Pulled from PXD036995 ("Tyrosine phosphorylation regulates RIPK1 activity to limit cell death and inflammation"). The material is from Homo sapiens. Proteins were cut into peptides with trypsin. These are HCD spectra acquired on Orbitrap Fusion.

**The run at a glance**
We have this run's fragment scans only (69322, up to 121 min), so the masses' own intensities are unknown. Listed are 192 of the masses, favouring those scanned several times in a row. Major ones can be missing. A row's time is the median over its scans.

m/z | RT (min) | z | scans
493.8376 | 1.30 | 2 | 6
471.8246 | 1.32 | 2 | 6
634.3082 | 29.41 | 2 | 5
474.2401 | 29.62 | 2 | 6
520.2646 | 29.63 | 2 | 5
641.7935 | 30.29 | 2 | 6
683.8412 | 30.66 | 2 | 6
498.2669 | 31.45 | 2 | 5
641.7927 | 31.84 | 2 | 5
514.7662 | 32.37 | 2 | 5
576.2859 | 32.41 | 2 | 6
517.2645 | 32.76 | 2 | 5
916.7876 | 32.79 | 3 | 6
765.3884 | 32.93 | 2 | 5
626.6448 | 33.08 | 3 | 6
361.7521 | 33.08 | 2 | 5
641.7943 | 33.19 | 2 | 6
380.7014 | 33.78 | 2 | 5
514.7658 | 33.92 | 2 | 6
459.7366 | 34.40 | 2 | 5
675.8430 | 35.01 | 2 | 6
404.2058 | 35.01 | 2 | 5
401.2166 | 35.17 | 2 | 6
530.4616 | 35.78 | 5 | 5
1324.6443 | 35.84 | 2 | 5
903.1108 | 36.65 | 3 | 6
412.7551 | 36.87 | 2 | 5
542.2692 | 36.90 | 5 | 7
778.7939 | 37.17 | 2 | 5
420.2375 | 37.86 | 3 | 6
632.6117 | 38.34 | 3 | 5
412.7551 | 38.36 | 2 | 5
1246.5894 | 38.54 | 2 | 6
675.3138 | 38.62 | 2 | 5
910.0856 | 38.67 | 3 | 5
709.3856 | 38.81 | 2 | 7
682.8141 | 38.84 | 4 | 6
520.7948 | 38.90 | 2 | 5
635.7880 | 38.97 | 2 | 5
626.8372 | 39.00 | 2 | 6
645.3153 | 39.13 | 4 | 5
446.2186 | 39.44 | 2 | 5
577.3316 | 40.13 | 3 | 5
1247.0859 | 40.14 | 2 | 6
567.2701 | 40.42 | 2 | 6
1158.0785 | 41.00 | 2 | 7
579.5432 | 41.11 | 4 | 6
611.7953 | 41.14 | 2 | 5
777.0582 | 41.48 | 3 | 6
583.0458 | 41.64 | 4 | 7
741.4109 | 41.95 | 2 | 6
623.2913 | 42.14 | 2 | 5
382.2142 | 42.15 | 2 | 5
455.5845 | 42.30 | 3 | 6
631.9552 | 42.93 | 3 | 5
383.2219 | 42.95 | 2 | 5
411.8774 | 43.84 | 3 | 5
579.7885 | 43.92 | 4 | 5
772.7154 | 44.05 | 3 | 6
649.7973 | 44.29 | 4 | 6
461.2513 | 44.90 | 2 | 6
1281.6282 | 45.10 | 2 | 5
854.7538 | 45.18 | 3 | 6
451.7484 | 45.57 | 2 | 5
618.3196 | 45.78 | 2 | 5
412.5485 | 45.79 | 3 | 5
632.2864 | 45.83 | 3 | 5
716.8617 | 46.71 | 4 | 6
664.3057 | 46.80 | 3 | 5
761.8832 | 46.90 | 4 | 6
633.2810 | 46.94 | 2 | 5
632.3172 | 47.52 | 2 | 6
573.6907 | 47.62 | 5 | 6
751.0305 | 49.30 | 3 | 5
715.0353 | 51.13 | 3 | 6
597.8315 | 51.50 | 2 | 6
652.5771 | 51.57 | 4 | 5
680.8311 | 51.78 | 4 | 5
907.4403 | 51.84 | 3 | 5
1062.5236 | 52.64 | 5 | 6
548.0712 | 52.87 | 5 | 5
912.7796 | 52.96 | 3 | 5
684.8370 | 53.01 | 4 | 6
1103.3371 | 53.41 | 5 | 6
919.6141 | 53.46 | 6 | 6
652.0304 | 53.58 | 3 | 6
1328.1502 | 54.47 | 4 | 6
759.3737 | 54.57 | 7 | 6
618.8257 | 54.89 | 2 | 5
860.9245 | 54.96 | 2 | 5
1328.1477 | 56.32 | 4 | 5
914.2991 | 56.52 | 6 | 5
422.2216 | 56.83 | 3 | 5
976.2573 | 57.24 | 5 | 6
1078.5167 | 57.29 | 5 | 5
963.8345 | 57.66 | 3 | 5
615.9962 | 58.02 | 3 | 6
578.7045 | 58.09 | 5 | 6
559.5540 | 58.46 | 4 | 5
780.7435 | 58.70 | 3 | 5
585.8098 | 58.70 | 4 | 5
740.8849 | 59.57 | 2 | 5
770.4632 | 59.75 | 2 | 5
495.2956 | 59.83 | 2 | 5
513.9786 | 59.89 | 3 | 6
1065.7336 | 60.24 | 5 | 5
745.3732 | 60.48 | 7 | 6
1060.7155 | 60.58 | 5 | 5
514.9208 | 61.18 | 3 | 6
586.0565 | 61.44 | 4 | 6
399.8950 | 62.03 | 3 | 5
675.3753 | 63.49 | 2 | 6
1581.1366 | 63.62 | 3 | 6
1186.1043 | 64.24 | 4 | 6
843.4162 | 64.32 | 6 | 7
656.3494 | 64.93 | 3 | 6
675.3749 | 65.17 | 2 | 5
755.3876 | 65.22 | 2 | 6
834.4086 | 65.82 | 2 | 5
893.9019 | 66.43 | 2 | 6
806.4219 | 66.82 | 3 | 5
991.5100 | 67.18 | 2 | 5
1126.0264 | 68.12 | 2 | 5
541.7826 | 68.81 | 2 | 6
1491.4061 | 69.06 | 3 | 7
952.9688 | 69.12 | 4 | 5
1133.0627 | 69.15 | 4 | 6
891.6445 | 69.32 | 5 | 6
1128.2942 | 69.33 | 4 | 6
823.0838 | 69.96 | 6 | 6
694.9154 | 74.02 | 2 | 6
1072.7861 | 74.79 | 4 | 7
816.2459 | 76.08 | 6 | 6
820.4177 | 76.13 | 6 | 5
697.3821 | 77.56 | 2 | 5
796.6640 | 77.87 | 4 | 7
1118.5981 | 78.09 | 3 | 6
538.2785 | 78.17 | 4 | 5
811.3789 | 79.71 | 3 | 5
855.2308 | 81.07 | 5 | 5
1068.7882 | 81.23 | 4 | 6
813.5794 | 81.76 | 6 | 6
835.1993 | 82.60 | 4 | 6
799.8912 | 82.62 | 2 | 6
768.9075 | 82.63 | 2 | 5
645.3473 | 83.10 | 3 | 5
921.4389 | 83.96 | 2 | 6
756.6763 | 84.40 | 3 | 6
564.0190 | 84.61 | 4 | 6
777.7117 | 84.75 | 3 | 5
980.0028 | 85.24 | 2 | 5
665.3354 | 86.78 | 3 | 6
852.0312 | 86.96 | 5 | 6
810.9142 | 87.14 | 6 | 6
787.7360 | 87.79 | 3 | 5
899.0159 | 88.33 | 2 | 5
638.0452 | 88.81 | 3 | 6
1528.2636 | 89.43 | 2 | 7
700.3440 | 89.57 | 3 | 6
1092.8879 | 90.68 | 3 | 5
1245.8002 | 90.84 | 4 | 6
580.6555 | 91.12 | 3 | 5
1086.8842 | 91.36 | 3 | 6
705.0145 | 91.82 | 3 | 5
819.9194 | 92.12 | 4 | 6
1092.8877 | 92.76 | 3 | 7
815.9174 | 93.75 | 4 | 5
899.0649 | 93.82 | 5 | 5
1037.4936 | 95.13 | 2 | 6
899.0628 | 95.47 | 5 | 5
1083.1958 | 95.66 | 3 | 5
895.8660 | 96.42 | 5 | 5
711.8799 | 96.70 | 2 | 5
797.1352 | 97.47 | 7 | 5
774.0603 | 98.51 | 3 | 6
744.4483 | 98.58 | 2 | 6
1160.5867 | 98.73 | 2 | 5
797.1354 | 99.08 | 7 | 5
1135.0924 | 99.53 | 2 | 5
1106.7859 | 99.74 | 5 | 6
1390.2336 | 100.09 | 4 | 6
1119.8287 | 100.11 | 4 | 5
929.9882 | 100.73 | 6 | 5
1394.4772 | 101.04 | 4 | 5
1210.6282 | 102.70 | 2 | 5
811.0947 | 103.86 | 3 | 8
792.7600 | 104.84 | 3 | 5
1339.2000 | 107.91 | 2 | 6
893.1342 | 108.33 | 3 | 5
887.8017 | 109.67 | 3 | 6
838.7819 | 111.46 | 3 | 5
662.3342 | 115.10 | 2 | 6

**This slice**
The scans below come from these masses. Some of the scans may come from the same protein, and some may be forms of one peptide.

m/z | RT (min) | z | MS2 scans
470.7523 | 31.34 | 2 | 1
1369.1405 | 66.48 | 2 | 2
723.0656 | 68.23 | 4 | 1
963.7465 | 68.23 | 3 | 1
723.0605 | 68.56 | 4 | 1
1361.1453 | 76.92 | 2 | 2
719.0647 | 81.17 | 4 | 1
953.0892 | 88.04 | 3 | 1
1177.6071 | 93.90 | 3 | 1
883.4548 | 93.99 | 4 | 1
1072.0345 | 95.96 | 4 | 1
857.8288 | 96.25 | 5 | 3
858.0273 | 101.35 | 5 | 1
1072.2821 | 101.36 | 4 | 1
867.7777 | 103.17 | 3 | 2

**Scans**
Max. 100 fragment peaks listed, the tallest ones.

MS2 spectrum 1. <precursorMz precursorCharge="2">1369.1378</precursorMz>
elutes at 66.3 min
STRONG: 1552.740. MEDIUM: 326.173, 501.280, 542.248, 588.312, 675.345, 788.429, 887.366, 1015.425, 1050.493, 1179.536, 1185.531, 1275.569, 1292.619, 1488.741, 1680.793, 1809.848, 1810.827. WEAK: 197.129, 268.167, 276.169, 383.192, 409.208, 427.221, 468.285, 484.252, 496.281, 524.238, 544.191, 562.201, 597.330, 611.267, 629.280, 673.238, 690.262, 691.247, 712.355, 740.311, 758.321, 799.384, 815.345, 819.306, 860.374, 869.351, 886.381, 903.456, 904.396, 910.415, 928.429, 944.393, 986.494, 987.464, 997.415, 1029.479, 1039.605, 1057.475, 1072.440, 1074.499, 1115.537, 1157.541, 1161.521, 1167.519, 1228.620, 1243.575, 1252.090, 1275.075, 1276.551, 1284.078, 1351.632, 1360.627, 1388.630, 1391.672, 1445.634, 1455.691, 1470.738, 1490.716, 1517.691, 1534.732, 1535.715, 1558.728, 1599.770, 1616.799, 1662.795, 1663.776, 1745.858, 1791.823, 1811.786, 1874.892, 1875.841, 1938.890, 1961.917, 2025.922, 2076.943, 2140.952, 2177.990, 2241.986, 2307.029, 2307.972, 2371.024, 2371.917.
Rank 1: GIPVETDSEEQPYLEM(+15.99)DLSSPQTR, 99%
Source protein: Caspase-8 (CASP8, Q14790)
Ion assignments:
m/z 276.169: y2+
m/z 501.280: y4+
m/z 588.312: y5+
m/z 675.345: y6+
m/z 788.429: y7+
m/z 903.456: y8+
m/z 1050.493: y9+
m/z 1179.536: y10+
m/z 1292.619: y11+
m/z 1455.691: y12+
m/z 1552.740: y13+
m/z 1680.793: y14+
m/z 1809.848: y15+
m/z 1938.890: y16+
m/z 2025.922: y17+
m/z 2140.952: y18+
m/z 2241.986: y19+
m/z 2371.024: y20+
m/z 1284.078: y22++
m/z 268.167: b3+
m/z 496.281: b5+
m/z 597.330: b6+
m/z 712.355: b7+
m/z 799.384: b8+
m/z 928.429: b9+
m/z 1057.475: b10+
m/z 1185.531: b11+
m/z 1445.634: b13+
m/z 1558.728: b14+
m/z 484.252: y4-NH3+
m/z 986.494: y9-CH4SO+
m/z 1115.537: y10-CH4SO+
m/z 1161.521: y10-H2O+
m/z 1228.620: y11-CH4SO+
m/z 1488.741: y13-CH4SO+
m/z 1534.732: y13-H2O+
m/z 1535.715: y13-NH3+
m/z 1616.799: y14-CH4SO+
m/z 1662.795: y14-H2O+
m/z 1663.776: y14-NH3+
m/z 1791.823: y15-H2O+
m/z 1874.892: y16-CH4SO+
m/z 1961.917: y17-CH4SO+
m/z 2076.943: y18-CH4SO+
m/z 2177.990: y19-CH4SO+
m/z 2307.029: y20-CH4SO+
m/z 1252.090: y22-CH4SO++
m/z 1275.075: y22-H2O++
m/z 910.415: b9-H2O+
m/z 1167.519: b11-H2O+
m/z 468.285: a5+
m/z 1029.479: a10+
m/z 1157.541: a11+
m/z 1360.627: p-NH3++
m/z 197.129: internal PV
m/z 326.173: internal PVE
m/z 427.221: internal PVET
m/z 542.248: internal PVETD
m/z 629.280: internal PVETDS
m/z 1275.569: y22-H2O++ iso1

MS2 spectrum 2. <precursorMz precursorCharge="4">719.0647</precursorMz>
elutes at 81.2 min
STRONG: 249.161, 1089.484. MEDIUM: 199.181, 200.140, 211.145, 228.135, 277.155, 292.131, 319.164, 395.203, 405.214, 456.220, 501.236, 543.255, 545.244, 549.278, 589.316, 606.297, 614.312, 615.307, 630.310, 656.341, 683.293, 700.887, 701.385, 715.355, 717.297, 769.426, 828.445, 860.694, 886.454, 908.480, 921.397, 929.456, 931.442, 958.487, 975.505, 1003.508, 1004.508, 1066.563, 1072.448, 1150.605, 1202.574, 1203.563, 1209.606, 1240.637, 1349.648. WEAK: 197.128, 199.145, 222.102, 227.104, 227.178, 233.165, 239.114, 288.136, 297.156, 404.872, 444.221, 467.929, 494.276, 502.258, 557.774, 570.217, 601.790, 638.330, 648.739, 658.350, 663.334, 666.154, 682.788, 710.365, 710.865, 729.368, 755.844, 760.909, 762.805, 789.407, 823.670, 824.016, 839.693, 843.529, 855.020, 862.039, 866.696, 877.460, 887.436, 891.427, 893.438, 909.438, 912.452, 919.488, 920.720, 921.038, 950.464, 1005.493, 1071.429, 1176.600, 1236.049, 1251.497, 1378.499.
Rank 1: IYQLMDHSNM(+15.99)DC(+57.02)FIC(+57.02)C(+57.02)ILSHGDK, 50%; or IYQLM(+15.99)DHSNMDC(+57.02)FIC(+57.02)C(+57.02)ILSHGDK, 45%
Same sequence; the site is what is uncertain.
Source protein: Caspase-8 (CASP8, Q14790)
Ion assignments under the best match:
m/z 319.164: y3+
m/z 456.220: y4+
m/z 543.255: y5+
m/z 656.341: y6+
m/z 769.426: y7+
m/z 929.456: y8+
m/z 1089.484: y9+
m/z 545.244: y9++
m/z 1202.574: y10+
m/z 601.790: y10++
m/z 1349.648: y11+
m/z 823.670: y20+++
m/z 920.720: y22+++
m/z 277.155: b2+
m/z 405.214: b3+
m/z 682.788: b11++
m/z 762.805: b12++
m/z 638.330: y6-H2O+
m/z 1072.448: y9-NH3+
m/z 249.161: a2+
m/z 395.203: internal LSHG

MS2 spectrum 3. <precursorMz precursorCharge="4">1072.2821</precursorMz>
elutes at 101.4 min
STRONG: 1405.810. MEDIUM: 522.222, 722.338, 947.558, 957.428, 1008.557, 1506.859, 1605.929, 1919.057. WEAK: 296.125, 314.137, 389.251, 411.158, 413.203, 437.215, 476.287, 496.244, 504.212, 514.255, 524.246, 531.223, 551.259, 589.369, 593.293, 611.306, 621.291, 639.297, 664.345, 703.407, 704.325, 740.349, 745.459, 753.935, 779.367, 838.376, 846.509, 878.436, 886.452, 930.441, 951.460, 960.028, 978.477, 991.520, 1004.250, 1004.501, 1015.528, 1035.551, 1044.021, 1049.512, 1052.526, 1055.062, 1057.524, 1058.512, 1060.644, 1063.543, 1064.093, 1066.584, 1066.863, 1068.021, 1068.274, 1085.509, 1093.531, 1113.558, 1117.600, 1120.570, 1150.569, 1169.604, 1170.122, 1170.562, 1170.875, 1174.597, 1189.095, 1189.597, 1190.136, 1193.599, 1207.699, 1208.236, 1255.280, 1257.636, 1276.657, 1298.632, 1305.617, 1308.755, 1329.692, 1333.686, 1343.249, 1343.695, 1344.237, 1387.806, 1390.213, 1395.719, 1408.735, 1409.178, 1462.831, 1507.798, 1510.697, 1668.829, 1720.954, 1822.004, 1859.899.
Rank 1: N(+0.98)GTHLDAGALTTTFEELHFEIKPHDDC(+57.02)TVEQIYEILK, 50%; or none of these, 50%
Source protein: Caspase-8 (CASP8, Q14790), if the peptide is right
Ion assignments:
m/z 1395.719: y11+
m/z 1859.899: y15+
m/z 930.441: y15++
m/z 1189.095: y19++
m/z 1257.636: y20++
m/z 411.158: b4+
m/z 524.246: b5+
m/z 838.376: b9+
m/z 951.460: b10+
m/z 1117.600: y9-NH3+
m/z 1068.021: p-NH3++++
m/z 1068.274: p-NH3++++ iso1
m/z 1189.597: y19++ iso1

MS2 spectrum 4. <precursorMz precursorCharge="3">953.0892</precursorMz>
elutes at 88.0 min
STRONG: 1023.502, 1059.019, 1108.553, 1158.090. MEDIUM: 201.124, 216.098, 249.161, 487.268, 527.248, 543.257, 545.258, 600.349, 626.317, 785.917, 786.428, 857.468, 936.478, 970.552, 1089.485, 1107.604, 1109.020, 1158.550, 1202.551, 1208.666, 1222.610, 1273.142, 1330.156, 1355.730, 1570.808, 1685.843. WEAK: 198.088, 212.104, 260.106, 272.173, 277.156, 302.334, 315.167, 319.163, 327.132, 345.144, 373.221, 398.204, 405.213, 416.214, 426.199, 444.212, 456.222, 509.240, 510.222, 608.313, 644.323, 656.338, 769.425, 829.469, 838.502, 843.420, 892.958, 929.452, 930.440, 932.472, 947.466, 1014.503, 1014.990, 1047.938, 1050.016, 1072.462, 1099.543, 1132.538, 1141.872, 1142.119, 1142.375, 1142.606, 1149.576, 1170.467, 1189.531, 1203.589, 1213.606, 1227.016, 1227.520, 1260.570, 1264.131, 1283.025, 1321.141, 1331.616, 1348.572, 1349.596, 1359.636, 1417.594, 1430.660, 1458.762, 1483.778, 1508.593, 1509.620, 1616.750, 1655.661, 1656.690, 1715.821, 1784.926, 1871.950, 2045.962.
Rank 1: IYQLMDHSNMDC(+57.02)FIC(+57.02)C(+57.02)ILSHGDK, 90%
Source protein: Caspase-8 (CASP8, Q14790)
Ion assignments:
m/z 319.163: y3+
m/z 456.222: y4+
m/z 543.257: y5+
m/z 656.338: y6+
m/z 769.425: y7+
m/z 929.452: y8+
m/z 1089.485: y9+
m/z 1170.467: y19++
m/z 1227.016: y20++
m/z 277.156: b2+
m/z 405.213: b3+
m/z 1348.572: b11+
m/z 1508.593: b12+
m/z 1655.661: b13+
m/z 1072.462: y9-NH3+
m/z 1331.616: y11-H2O+
m/z 249.161: a2+
m/z 1227.520: y20++ iso1

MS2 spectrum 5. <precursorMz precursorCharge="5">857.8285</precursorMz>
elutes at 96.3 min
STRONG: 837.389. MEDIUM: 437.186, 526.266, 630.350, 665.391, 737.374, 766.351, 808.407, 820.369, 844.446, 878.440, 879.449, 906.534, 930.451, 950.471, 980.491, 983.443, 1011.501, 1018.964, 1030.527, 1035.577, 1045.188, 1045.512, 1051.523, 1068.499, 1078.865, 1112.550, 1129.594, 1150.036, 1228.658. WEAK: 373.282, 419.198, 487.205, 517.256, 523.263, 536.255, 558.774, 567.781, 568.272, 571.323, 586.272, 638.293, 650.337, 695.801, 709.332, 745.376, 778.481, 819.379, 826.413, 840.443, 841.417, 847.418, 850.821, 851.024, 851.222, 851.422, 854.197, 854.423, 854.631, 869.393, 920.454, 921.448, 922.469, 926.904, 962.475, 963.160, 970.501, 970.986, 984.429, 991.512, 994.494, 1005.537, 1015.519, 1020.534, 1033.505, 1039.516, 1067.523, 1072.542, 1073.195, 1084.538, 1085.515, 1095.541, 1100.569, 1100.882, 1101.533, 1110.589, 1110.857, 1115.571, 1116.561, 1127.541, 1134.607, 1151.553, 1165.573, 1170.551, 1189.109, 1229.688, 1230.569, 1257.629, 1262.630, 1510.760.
Rank 1: NGTHLDAGALTTTFEELHFEIKPHDDC(+57.02)TVEQIYEILK, 99%
Source protein: Caspase-8 (CASP8, Q14790)
Ion assignments:
m/z 373.282: y3+
m/z 665.391: y5+
m/z 778.481: y6+
m/z 906.534: y7+
m/z 1035.577: y8+
m/z 1510.760: y12+
m/z 930.451: y15++
m/z 994.494: y16++
m/z 1115.571: y18++
m/z 1189.109: y19++
m/z 1257.629: y20++
m/z 962.475: y23+++
m/z 1011.501: y24+++
m/z 1045.188: y25+++
m/z 1078.865: y26+++
m/z 1112.550: y27+++
m/z 523.263: b5+
m/z 638.293: b6+
m/z 709.332: b7+
m/z 766.351: b8+
m/z 837.389: b9+
m/z 419.198: b9++
m/z 950.471: b10+
m/z 1051.523: b11+
m/z 526.266: b11++
m/z 921.448: y15-H2O++
m/z 819.379: b9-H2O+
m/z 820.369: b9-NH3+
m/z 1033.505: b11-H2O+
m/z 517.256: b11-H2O++
m/z 567.781: b12-H2O++
m/z 568.272: b12-NH3++
m/z 854.423: p-NH3^5
m/z 854.631: p-NH3^5 iso1

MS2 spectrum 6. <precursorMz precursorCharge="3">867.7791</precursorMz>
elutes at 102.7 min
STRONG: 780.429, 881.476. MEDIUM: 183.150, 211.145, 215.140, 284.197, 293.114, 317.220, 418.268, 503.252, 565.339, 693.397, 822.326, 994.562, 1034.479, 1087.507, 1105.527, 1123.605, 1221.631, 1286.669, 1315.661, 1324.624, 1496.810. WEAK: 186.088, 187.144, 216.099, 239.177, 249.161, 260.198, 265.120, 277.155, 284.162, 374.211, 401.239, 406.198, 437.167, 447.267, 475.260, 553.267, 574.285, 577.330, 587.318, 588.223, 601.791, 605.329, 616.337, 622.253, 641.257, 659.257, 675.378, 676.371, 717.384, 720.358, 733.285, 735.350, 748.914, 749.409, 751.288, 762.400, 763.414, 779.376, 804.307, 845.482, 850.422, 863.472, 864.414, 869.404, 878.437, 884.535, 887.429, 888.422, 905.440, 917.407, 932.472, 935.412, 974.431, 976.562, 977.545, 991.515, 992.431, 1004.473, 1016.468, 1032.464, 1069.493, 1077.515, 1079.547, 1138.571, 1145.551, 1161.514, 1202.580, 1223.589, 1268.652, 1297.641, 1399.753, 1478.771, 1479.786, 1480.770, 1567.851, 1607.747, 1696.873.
Rank 1: GIIYGTDGQEAPIYELTSQFTGLK, 99%
Source protein: Caspase-8 (CASP8, Q14790)
Ion assignments:
m/z 260.198: y2+
m/z 317.220: y3+
m/z 418.268: y4+
m/z 565.339: y5+
m/z 693.397: y6+
m/z 780.429: y7+
m/z 881.476: y8+
m/z 994.562: y9+
m/z 1123.605: y10+
m/z 1286.669: y11+
m/z 1399.753: y12+
m/z 1496.810: y13+
m/z 748.914: y13++
m/z 1567.851: y14+
m/z 1696.873: y15+
m/z 284.197: b3+
m/z 447.267: b4+
m/z 605.329: b6+
m/z 720.358: b7+
m/z 905.440: b9+
m/z 1034.479: b10+
m/z 1105.527: b11+
m/z 1202.580: b12+
m/z 1315.661: b13+
m/z 1607.747: b15+
m/z 401.239: y4-NH3+
m/z 675.378: y6-H2O+
m/z 676.371: y6-NH3+
m/z 863.472: y8-H2O+
m/z 976.562: y9-H2O+
m/z 977.545: y9-NH3+
m/z 1268.652: y11-H2O+
m/z 1479.786: y13-NH3+
m/z 932.472: y17-H2O++
m/z 587.318: b6-H2O+
m/z 887.429: b9-H2O+
m/z 888.422: b9-NH3+
m/z 1016.468: b10-H2O+
m/z 1087.507: b11-H2O+
m/z 1297.641: b13-H2O+
m/z 183.150: internal PI-CO
m/z 186.088: internal GQ
m/z 187.144: internal LT-CO
m/z 211.145: internal PI
m/z 215.140: internal LT
m/z 216.099: internal SQ
m/z 249.161: internal IY-CO
m/z 265.120: internal YE-CO
m/z 277.155: internal IY
m/z 293.114: internal YE
m/z 374.211: internal PIY
m/z 406.198: internal IYE
m/z 437.167: internal YGTD
m/z 503.252: internal PIYE
m/z 616.337: internal PIYEL
m/z 717.384: internal PIYELT

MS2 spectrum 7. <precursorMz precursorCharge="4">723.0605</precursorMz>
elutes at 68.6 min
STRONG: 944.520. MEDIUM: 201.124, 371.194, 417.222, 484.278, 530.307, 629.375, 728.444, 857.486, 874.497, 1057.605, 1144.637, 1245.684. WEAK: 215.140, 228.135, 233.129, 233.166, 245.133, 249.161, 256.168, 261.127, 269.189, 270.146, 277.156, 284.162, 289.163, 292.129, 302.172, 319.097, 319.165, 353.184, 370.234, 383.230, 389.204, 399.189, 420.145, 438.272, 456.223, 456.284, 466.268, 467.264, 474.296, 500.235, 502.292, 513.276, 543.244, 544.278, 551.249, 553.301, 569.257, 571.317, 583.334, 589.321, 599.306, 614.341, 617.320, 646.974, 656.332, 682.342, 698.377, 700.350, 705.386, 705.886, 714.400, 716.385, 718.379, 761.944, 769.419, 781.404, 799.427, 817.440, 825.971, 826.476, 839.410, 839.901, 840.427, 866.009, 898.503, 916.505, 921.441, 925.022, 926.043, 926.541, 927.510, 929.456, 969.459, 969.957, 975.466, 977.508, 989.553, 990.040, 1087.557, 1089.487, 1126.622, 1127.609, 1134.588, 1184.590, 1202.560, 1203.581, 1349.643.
Compared with scan 4, the neutral mass is about 31.97 Da heavier. Shared peaks include that scan's b2+, y3+, y4+, y5+, y6+, y7+, y8+ and y9+.
Rank 1: IYQLM(+15.99)DHSNM(+15.99)DC(+57.02)FIC(+57.02)C(+57.02)ILSHGDK, 90%
Source protein: Caspase-8 (CASP8, Q14790)
Ion assignments:
m/z 319.165: y3+
m/z 456.223: y4+
m/z 543.244: y5+
m/z 656.332: y6+
m/z 769.419: y7+
m/z 929.456: y8+
m/z 1089.487: y9+
m/z 1202.560: y10+
m/z 1349.643: y11+
m/z 926.043: y22+++
m/z 277.156: b2+
m/z 249.161: a2+

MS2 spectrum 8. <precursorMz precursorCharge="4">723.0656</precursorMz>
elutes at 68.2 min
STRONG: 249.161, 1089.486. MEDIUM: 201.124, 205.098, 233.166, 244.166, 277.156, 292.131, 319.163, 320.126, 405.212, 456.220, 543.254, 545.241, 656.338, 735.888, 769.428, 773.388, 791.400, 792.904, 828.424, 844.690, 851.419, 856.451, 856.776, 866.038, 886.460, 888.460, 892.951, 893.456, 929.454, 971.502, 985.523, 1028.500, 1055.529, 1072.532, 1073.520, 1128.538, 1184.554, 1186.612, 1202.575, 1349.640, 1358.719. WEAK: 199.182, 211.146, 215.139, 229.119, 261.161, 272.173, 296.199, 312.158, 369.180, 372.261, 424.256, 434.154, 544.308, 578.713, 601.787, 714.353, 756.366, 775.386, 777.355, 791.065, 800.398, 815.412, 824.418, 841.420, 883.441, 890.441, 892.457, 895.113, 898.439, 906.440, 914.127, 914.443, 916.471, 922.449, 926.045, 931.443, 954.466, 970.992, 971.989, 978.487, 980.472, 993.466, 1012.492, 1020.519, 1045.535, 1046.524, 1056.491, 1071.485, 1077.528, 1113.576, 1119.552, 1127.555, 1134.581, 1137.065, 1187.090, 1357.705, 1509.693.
The same precursor as scan 7 and at about the same time. The peaks in common include scan 7's y5+, y6+, y7+, y8+, y9+, y10+, y11+ and y22+++.
Rank 1: IYQLM(+15.99)DHSNM(+15.99)DC(+57.02)FIC(+57.02)C(+57.02)ILSHGDK, 99%
Source protein: Caspase-8 (CASP8, Q14790)
Ion assignments:
m/z 319.163: y3+
m/z 456.220: y4+
m/z 543.254: y5+
m/z 656.338: y6+
m/z 769.428: y7+
m/z 929.454: y8+
m/z 1089.486: y9+
m/z 545.241: y9++
m/z 1202.575: y10+
m/z 601.787: y10++
m/z 1349.640: y11+
m/z 1509.693: y12+
m/z 926.045: y22+++
m/z 277.156: b2+
m/z 405.212: b3+
m/z 1071.485: y9-H2O+
m/z 1184.554: y10-H2O+
m/z 249.161: a2+
m/z 434.154: internal IC(+57.02)C(+57.02)

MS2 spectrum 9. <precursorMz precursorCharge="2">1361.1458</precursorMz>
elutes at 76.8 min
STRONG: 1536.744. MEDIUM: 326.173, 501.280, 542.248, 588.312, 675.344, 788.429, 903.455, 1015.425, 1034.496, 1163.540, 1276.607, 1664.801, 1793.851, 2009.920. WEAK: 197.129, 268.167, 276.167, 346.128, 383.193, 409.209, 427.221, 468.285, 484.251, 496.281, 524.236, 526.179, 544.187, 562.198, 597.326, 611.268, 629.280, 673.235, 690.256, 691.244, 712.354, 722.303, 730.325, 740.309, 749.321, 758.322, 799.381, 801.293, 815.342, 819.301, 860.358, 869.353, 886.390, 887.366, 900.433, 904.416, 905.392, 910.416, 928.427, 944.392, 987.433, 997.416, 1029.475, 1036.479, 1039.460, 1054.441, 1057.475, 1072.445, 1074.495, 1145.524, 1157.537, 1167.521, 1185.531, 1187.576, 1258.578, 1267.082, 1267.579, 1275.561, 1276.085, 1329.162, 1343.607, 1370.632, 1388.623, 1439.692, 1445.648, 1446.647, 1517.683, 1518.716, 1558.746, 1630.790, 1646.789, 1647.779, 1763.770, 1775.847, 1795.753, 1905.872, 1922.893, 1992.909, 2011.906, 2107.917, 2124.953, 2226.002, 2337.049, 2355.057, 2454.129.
Compared with scan 1, this peptide measures about 15.98 Da lighter. Shared peaks include that scan's b13+, b14+, y2+, y4+, y5+, y6+, y7+ and y8+. Moved by the same mass: scan 1's y9+ to 1034.496, y10+ to 1163.540, y12+ to 1439.692, y13+ to 1536.744, y14+ to 1664.801.
Rank 1: GIPVETDSEEQPYLEMDLSSPQTR, 99%
Source protein: Caspase-8 (CASP8, Q14790)
Ion assignments:
m/z 276.167: y2+
m/z 501.280: y4+
m/z 588.312: y5+
m/z 675.344: y6+
m/z 788.429: y7+
m/z 903.455: y8+
m/z 1034.496: y9+
m/z 1163.540: y10+
m/z 1439.692: y12+
m/z 1536.744: y13+
m/z 1664.801: y14+
m/z 1793.851: y15+
m/z 1922.893: y16+
m/z 2009.920: y17+
m/z 2124.953: y18+
m/z 2226.002: y19+
m/z 2355.057: y20+
m/z 1276.085: y22++
m/z 268.167: b3+
m/z 496.281: b5+
m/z 597.326: b6+
m/z 712.354: b7+
m/z 799.381: b8+
m/z 928.427: b9+
m/z 1057.475: b10+
m/z 1185.531: b11+
m/z 1445.648: b13+
m/z 1558.746: b14+
m/z 484.251: y4-NH3+
m/z 1145.524: y10-H2O+
m/z 1646.789: y14-H2O+
m/z 1647.779: y14-NH3+
m/z 1775.847: y15-H2O+
m/z 1905.872: y16-NH3+
m/z 1992.909: y17-NH3+
m/z 2107.917: y18-NH3+
m/z 1267.082: y22-H2O++
m/z 1267.579: y22-NH3++
m/z 910.416: b9-H2O+
m/z 1039.460: b10-H2O+
m/z 1167.521: b11-H2O+
m/z 468.285: a5+
m/z 900.433: a9+
m/z 1029.475: a10+
m/z 1157.537: a11+
m/z 197.129: internal PV
m/z 326.173: internal PVE
m/z 346.128: internal ETD
m/z 427.221: internal PVET
m/z 542.248: internal PVETD
m/z 629.280: internal PVETDS
m/z 749.321: internal PYLEMD
m/z 1446.647: b13+ iso1

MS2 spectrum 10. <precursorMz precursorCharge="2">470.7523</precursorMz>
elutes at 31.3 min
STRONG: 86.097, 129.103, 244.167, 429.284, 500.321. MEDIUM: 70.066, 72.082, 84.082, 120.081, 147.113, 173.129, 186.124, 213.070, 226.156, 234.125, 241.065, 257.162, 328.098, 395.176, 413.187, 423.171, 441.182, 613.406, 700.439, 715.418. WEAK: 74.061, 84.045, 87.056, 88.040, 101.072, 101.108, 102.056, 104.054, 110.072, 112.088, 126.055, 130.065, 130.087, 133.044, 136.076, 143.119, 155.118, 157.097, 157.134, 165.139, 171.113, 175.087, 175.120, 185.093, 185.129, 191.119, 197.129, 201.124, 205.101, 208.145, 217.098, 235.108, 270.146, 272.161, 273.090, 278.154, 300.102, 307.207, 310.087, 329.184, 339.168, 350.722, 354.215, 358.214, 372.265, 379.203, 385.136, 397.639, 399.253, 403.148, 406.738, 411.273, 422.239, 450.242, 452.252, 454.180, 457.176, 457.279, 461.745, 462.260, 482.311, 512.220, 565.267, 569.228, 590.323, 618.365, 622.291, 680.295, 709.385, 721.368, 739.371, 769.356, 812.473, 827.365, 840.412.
Rank 1: C(+39.99)PSLAGKPK, 90%
Source protein: Caspase-8 (CASP8, Q14790)
Ion assignments:
m/z 147.113: y1+
m/z 244.167: y2+
m/z 372.265: y3+
m/z 429.284: y4+
m/z 500.321: y5+
m/z 613.406: y6+
m/z 307.207: y6++
m/z 700.439: y7+
m/z 350.722: y7++
m/z 399.253: y8++
m/z 241.065: b2+
m/z 328.098: b3+
m/z 441.182: b4+
m/z 512.220: b5+
m/z 129.103: y1-H2O+
m/z 130.087: y1-NH3+
m/z 226.156: y2-H2O+
m/z 411.273: y4-H2O+
m/z 310.087: b3-H2O+
m/z 423.171: b4-H2O+
m/z 213.070: a2+
m/z 300.102: a3+
m/z 413.187: a4+
m/z 461.745: p-H2O++
m/z 157.097: internal PS-CO
m/z 157.134: internal LA-CO
m/z 173.129: internal SL-CO
m/z 185.093: internal PS
m/z 185.129: internal LA
m/z 186.124: internal GK
m/z 201.124: internal SL
m/z 257.162: internal AGK
m/z 272.161: internal SLA
m/z 329.184: internal SLAG
m/z 354.215: internal AGKP
m/z 70.066: imm(P)
m/z 84.082: imm(K-NH3)
m/z 86.097: imm(L/I)
m/z 101.108: imm(K)

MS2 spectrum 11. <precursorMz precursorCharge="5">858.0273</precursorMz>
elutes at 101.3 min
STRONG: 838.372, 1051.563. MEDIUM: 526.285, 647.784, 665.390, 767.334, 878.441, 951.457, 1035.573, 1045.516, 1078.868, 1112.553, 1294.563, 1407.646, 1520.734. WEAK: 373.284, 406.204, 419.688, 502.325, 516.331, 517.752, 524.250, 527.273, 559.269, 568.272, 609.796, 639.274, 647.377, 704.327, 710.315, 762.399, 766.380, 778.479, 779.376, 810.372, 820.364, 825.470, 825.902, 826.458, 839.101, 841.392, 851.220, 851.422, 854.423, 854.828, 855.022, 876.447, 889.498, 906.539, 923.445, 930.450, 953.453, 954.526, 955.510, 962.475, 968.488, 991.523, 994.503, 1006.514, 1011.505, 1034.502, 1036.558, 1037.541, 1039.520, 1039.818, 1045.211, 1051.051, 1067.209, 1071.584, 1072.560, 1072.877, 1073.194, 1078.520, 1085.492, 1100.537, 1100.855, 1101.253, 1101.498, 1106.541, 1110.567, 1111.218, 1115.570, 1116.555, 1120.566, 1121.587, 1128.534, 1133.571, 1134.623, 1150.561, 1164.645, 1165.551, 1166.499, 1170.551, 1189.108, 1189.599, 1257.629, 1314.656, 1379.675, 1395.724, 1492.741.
Relative to scan 5, this peptide measures about 0.99 Da heavier. Recurring here: that scan's y16++, y18++, y19++, y20++, y23+++, y24+++, y26+++ and y27+++. Moved by the same mass: scan 5's b5+ to 524.250, b6+ to 639.274, b7+ to 710.315, b8+ to 767.334, b9+ to 838.372.
Rank 1: N(+0.98)GTHLDAGALTTTFEELHFEIKPHDDC(+57.02)TVEQIYEILK, 95%
Source protein: Caspase-8 (CASP8, Q14790)
Ion assignments:
m/z 373.284: y3+
m/z 502.325: y4+
m/z 665.390: y5+
m/z 778.479: y6+
m/z 906.539: y7+
m/z 1035.573: y8+
m/z 1395.724: y11+
m/z 930.450: y15++
m/z 994.503: y16++
m/z 1051.051: y17++
m/z 1115.570: y18++
m/z 1189.108: y19++
m/z 1257.629: y20++
m/z 876.447: y21+++
m/z 962.475: y23+++
m/z 1011.505: y24+++
m/z 1078.868: y26+++
m/z 1112.553: y27+++
m/z 524.250: b5+
m/z 639.274: b6+
m/z 710.315: b7+
m/z 767.334: b8+
m/z 838.372: b9+
m/z 419.688: b9++
m/z 951.457: b10+
m/z 647.377: y5-H2O+
m/z 889.498: y7-NH3+
m/z 1492.741: y12-H2O+
m/z 1106.541: y18-H2O++
m/z 820.364: b9-H2O+
m/z 1034.502: b11-H2O+
m/z 517.752: b11-H2O++
m/z 568.272: b12-H2O++
m/z 1379.675: b25-H2O++
m/z 854.423: p-H2O^5

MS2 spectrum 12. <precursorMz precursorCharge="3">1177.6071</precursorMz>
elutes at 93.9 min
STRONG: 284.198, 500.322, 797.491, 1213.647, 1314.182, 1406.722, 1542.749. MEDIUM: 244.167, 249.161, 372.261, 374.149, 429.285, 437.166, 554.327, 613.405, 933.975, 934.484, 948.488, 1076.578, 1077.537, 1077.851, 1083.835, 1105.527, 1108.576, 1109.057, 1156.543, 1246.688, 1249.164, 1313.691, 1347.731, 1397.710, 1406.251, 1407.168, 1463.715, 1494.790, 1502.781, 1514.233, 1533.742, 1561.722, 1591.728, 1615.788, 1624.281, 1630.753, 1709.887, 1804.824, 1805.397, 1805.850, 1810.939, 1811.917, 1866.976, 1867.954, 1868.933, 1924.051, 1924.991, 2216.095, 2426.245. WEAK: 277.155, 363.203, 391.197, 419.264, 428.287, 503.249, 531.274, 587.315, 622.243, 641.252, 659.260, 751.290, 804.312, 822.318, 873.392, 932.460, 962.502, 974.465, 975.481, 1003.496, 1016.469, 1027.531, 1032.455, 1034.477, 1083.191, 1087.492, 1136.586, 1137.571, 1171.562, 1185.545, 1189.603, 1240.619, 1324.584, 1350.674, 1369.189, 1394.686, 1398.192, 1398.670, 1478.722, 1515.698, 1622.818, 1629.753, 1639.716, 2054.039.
Against scan 6, the neutral mass is about 929.48 Da heavier. The peaks in common include that scan's b3+, b10+ and b11+. Shifted by that mass: that scan's y3+ to 1246.688 (y12+ here), y4+ to 1347.731 (y13+ here), y5+ to 1494.790 (y14+ here), y7+ to 1709.887 (y16+ here), y8+ to 1810.939 (y17+ here).
Rank 1: GIIYGTDGQEAPIYELTSQFTGLKC(+47.98)PSLAGKPK, 90%
Source protein: Caspase-8 (CASP8, Q14790)
Ion assignments:
m/z 244.167: y2+
m/z 372.261: y3+
m/z 429.285: y4+
m/z 500.322: y5+
m/z 613.405: y6+
m/z 797.491: y8+
m/z 948.488: y9+
m/z 1076.578: y10+
m/z 1246.688: y12+
m/z 1347.731: y13+
m/z 1494.790: y14+
m/z 1709.887: y16+
m/z 1810.939: y17+
m/z 1924.051: y18+
m/z 962.502: y18++
m/z 2216.095: y20+
m/z 1108.576: y20++
m/z 2426.245: y22+
m/z 1213.647: y22++
m/z 1249.164: y23++
m/z 1313.691: y24++
m/z 1463.715: y27++
m/z 1514.233: y28++
m/z 1542.749: y29++
m/z 1624.281: y30++
m/z 284.198: b3+
m/z 1034.477: b10+
m/z 1105.527: b11+
m/z 1478.722: b14+
m/z 1240.619: y23-NH3++
m/z 1369.189: y25-NH3++
m/z 1397.710: y26-NH3++
m/z 1533.742: y29-H2O++
m/z 1615.788: y30-NH3++
m/z 587.315: b6-H2O+
m/z 1016.469: b10-H2O+
m/z 1087.492: b11-H2O+
m/z 1185.545: b12-NH3+
m/z 1407.168: b26-H2O++
m/z 249.161: internal IY-CO
m/z 277.155: internal IY
m/z 437.166: internal YGTD
m/z 503.249: internal PIYE
m/z 554.327: internal PSLAGK
m/z 1314.182: y24++ iso1

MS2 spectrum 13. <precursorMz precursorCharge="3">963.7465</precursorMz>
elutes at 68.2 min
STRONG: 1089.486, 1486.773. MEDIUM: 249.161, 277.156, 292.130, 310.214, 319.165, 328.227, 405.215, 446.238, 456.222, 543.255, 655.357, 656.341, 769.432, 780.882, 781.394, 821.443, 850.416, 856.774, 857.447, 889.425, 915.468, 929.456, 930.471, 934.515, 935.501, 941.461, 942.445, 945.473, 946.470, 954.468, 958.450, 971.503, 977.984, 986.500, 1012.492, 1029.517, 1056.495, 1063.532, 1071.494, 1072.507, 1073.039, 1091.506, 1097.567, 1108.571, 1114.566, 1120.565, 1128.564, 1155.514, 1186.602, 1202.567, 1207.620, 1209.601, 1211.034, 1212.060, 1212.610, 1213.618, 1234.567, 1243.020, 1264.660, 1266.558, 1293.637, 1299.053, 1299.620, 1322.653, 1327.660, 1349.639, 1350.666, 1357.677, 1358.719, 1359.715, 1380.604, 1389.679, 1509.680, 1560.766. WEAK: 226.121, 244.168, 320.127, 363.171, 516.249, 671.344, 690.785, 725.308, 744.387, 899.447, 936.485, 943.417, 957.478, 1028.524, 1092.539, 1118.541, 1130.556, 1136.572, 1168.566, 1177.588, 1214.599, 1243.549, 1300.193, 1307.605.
Same neutral mass as scan 7, at another charge and at about the same time. Recurring here: scan 7's y4+, y5+, y6+, y7+, y8+, y9+, y10+ and y11+.
Rank 1: IYQLM(+15.99)DHSNM(+15.99)DC(+57.02)FIC(+57.02)C(+57.02)ILSHGDK, 99%
Source protein: Caspase-8 (CASP8, Q14790)
Ion assignments:
m/z 319.165: y3+
m/z 456.222: y4+
m/z 543.255: y5+
m/z 656.341: y6+
m/z 769.432: y7+
m/z 929.456: y8+
m/z 1089.486: y9+
m/z 1202.567: y10+
m/z 1349.639: y11+
m/z 1509.680: y12+
m/z 1243.020: y20++
m/z 277.156: b2+
m/z 405.215: b3+
m/z 690.785: b11++
m/z 249.161: a2+

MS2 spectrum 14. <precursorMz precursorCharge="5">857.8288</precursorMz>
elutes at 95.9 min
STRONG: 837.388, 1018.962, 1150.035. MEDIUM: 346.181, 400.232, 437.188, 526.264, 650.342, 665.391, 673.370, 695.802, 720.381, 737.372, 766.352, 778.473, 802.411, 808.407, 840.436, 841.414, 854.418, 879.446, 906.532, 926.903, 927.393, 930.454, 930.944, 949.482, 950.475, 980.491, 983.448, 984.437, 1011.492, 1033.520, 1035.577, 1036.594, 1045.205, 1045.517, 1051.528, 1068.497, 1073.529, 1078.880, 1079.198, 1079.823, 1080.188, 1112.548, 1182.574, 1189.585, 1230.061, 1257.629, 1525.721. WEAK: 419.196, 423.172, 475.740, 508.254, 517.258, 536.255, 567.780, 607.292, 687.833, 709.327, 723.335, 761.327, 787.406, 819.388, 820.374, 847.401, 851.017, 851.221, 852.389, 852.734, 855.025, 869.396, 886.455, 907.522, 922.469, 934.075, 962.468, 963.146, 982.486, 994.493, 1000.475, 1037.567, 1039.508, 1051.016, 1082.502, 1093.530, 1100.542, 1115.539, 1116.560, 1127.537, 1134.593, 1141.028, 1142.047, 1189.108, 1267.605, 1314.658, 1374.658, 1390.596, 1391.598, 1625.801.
The same precursor as scan 5 and at about the same time. Recurring here: that scan's y15++, y16++, y19++, y20++, y23+++, y24+++, y26+++ and y27+++.
Rank 1: NGTHLDAGALTTTFEELHFEIKPHDDC(+57.02)TVEQIYEILK, 99%
Source protein: Caspase-8 (CASP8, Q14790)
Ion assignments:
m/z 665.391: y5+
m/z 778.473: y6+
m/z 906.532: y7+
m/z 1035.577: y8+
m/z 1625.801: y13+
m/z 930.454: y15++
m/z 994.493: y16++
m/z 1051.016: y17++
m/z 1115.539: y18++
m/z 1189.108: y19++
m/z 1257.629: y20++
m/z 962.468: y23+++
m/z 1011.492: y24+++
m/z 1078.880: y26+++
m/z 1112.548: y27+++
m/z 709.327: b7+
m/z 766.352: b8+
m/z 837.388: b9+
m/z 419.196: b9++
m/z 950.475: b10+
m/z 475.740: b10++
m/z 1051.528: b11+
m/z 526.264: b11++
m/z 1525.721: b27++
m/z 819.388: b9-H2O+
m/z 820.374: b9-NH3+
m/z 1033.520: b11-H2O+
m/z 517.258: b11-H2O++
m/z 567.780: b12-H2O++
m/z 1141.028: b21-NH3++
m/z 854.418: p-NH3^5

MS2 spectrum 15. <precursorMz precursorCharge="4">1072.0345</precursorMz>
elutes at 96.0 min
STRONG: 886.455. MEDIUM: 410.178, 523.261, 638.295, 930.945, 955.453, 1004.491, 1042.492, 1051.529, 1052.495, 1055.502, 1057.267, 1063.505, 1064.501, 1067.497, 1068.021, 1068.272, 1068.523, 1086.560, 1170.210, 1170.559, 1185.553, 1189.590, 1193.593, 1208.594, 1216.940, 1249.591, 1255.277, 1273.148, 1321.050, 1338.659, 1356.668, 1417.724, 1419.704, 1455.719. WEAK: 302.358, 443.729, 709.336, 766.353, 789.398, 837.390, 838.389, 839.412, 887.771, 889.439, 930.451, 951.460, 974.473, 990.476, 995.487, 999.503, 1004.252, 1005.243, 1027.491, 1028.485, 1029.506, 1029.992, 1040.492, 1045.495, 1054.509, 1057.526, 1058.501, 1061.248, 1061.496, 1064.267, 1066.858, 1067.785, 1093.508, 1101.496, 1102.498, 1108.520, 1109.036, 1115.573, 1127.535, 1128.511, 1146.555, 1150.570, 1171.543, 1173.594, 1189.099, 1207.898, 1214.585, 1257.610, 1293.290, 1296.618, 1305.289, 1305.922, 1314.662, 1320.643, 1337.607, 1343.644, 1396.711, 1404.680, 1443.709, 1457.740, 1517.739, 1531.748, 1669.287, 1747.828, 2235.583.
The same neutral mass as scan 14, in a different charge state and at about the same time. The peaks in common include scan 14's b7+, b8+, b9+, b11+, y15++, y19++ and y20++.
Rank 1: NGTHLDAGALTTTFEELHFEIKPHDDC(+57.02)TVEQIYEILK, 90%
Source protein: Caspase-8 (CASP8, Q14790)
Ion assignments:
m/z 930.451: y15++
m/z 1115.573: y18++
m/z 1189.099: y19++
m/z 1257.610: y20++
m/z 410.178: b4+
m/z 523.261: b5+
m/z 638.295: b6+
m/z 709.336: b7+
m/z 766.353: b8+
m/z 837.390: b9+
m/z 1051.529: b11+
m/z 1028.485: b19++
m/z 1067.785: p-NH3++++
m/z 930.945: y15++ iso1

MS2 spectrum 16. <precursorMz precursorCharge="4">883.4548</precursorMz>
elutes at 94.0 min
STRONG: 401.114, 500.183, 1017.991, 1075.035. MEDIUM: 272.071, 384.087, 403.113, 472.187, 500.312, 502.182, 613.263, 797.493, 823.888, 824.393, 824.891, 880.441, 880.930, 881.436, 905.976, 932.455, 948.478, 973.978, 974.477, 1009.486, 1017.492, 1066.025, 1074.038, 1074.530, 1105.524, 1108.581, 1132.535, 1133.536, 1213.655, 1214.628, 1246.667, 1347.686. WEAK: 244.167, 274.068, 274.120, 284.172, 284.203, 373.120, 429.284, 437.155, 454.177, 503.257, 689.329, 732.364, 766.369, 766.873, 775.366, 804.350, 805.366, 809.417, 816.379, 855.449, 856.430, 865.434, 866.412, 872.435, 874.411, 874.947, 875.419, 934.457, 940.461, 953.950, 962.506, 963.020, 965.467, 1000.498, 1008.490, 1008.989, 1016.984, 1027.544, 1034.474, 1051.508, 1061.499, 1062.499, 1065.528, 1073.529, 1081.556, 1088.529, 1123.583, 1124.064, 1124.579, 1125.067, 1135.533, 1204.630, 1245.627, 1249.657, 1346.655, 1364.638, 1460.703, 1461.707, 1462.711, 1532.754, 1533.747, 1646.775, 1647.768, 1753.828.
Rank 1: GIIYGTDGQEAPIYELTSQFTGLKC(+47.98)PSLAGKPK, 40%; or none of these, 60%
Source protein: Caspase-8 (CASP8, Q14790), if the peptide is right
Ion assignments:
m/z 244.167: y2+
m/z 429.284: y4+
m/z 500.312: y5+
m/z 797.493: y8+
m/z 948.478: y9+
m/z 1246.667: y12+
m/z 855.449: y16++
m/z 905.976: y17++
m/z 962.506: y18++
m/z 1108.581: y20++
m/z 1213.655: y22++
m/z 809.417: y22+++
m/z 1034.474: b10+
m/z 1105.524: b11+
m/z 1204.630: y22-H2O++
m/z 1533.747: y29-H2O++
m/z 1460.703: b14-H2O+
m/z 1461.707: b14-NH3+
m/z 1462.711: b14-NH3+ iso1

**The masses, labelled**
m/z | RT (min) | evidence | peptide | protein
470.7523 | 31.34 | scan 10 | C(+39.99)PSLAGKPK | CASP8
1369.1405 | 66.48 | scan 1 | GIPVETDSEEQPYLEM(+15.99)DLSSPQTR | CASP8
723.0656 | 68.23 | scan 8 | IYQLM(+15.99)DHSNM(+15.99)DC(+57.02)FIC(+57.02)C(+57.02)ILSHGDK | CASP8
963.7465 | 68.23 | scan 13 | IYQLM(+15.99)DHSNM(+15.99)DC(+57.02)FIC(+57.02)C(+57.02)ILSHGDK | CASP8
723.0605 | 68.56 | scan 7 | IYQLM(+15.99)DHSNM(+15.99)DC(+57.02)FIC(+57.02)C(+57.02)ILSHGDK | CASP8
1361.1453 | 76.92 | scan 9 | GIPVETDSEEQPYLEMDLSSPQTR | CASP8
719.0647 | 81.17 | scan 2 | IYQLMDHSNM(+15.99)DC(+57.02)FIC(+57.02)C(+57.02)ILSHGDK (site uncertain) | CASP8
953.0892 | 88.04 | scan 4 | IYQLMDHSNMDC(+57.02)FIC(+57.02)C(+57.02)ILSHGDK | CASP8
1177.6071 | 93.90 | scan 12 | GIIYGTDGQEAPIYELTSQFTGLKC(+47.98)PSLAGKPK | CASP8
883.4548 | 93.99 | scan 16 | GIIYGTDGQEAPIYELTSQFTGLKC(+47.98)PSLAGKPK (only a guess) | CASP8, if the peptide is right
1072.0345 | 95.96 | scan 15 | NGTHLDAGALTTTFEELHFEIKPHDDC(+57.02)TVEQIYEILK | CASP8
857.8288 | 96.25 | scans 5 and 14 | NGTHLDAGALTTTFEELHFEIKPHDDC(+57.02)TVEQIYEILK | CASP8
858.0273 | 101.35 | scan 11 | N(+0.98)GTHLDAGALTTTFEELHFEIKPHDDC(+57.02)TVEQIYEILK | CASP8
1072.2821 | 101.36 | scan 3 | N(+0.98)GTHLDAGALTTTFEELHFEIKPHDDC(+57.02)TVEQIYEILK (uncertain) | CASP8, if the peptide is right
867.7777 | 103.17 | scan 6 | GIIYGTDGQEAPIYELTSQFTGLK | CASP8

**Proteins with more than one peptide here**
- Scans 1, 2, 4, 5, 6, 7, 8, 9, 10, 11, 12, 13, 14 and 15: 6 peptides of Caspase-8 (CASP8, Q14790). These scans cover residues 261-353 and 368-391 of its 479 residues. Scans 3 and 16 may belong here too.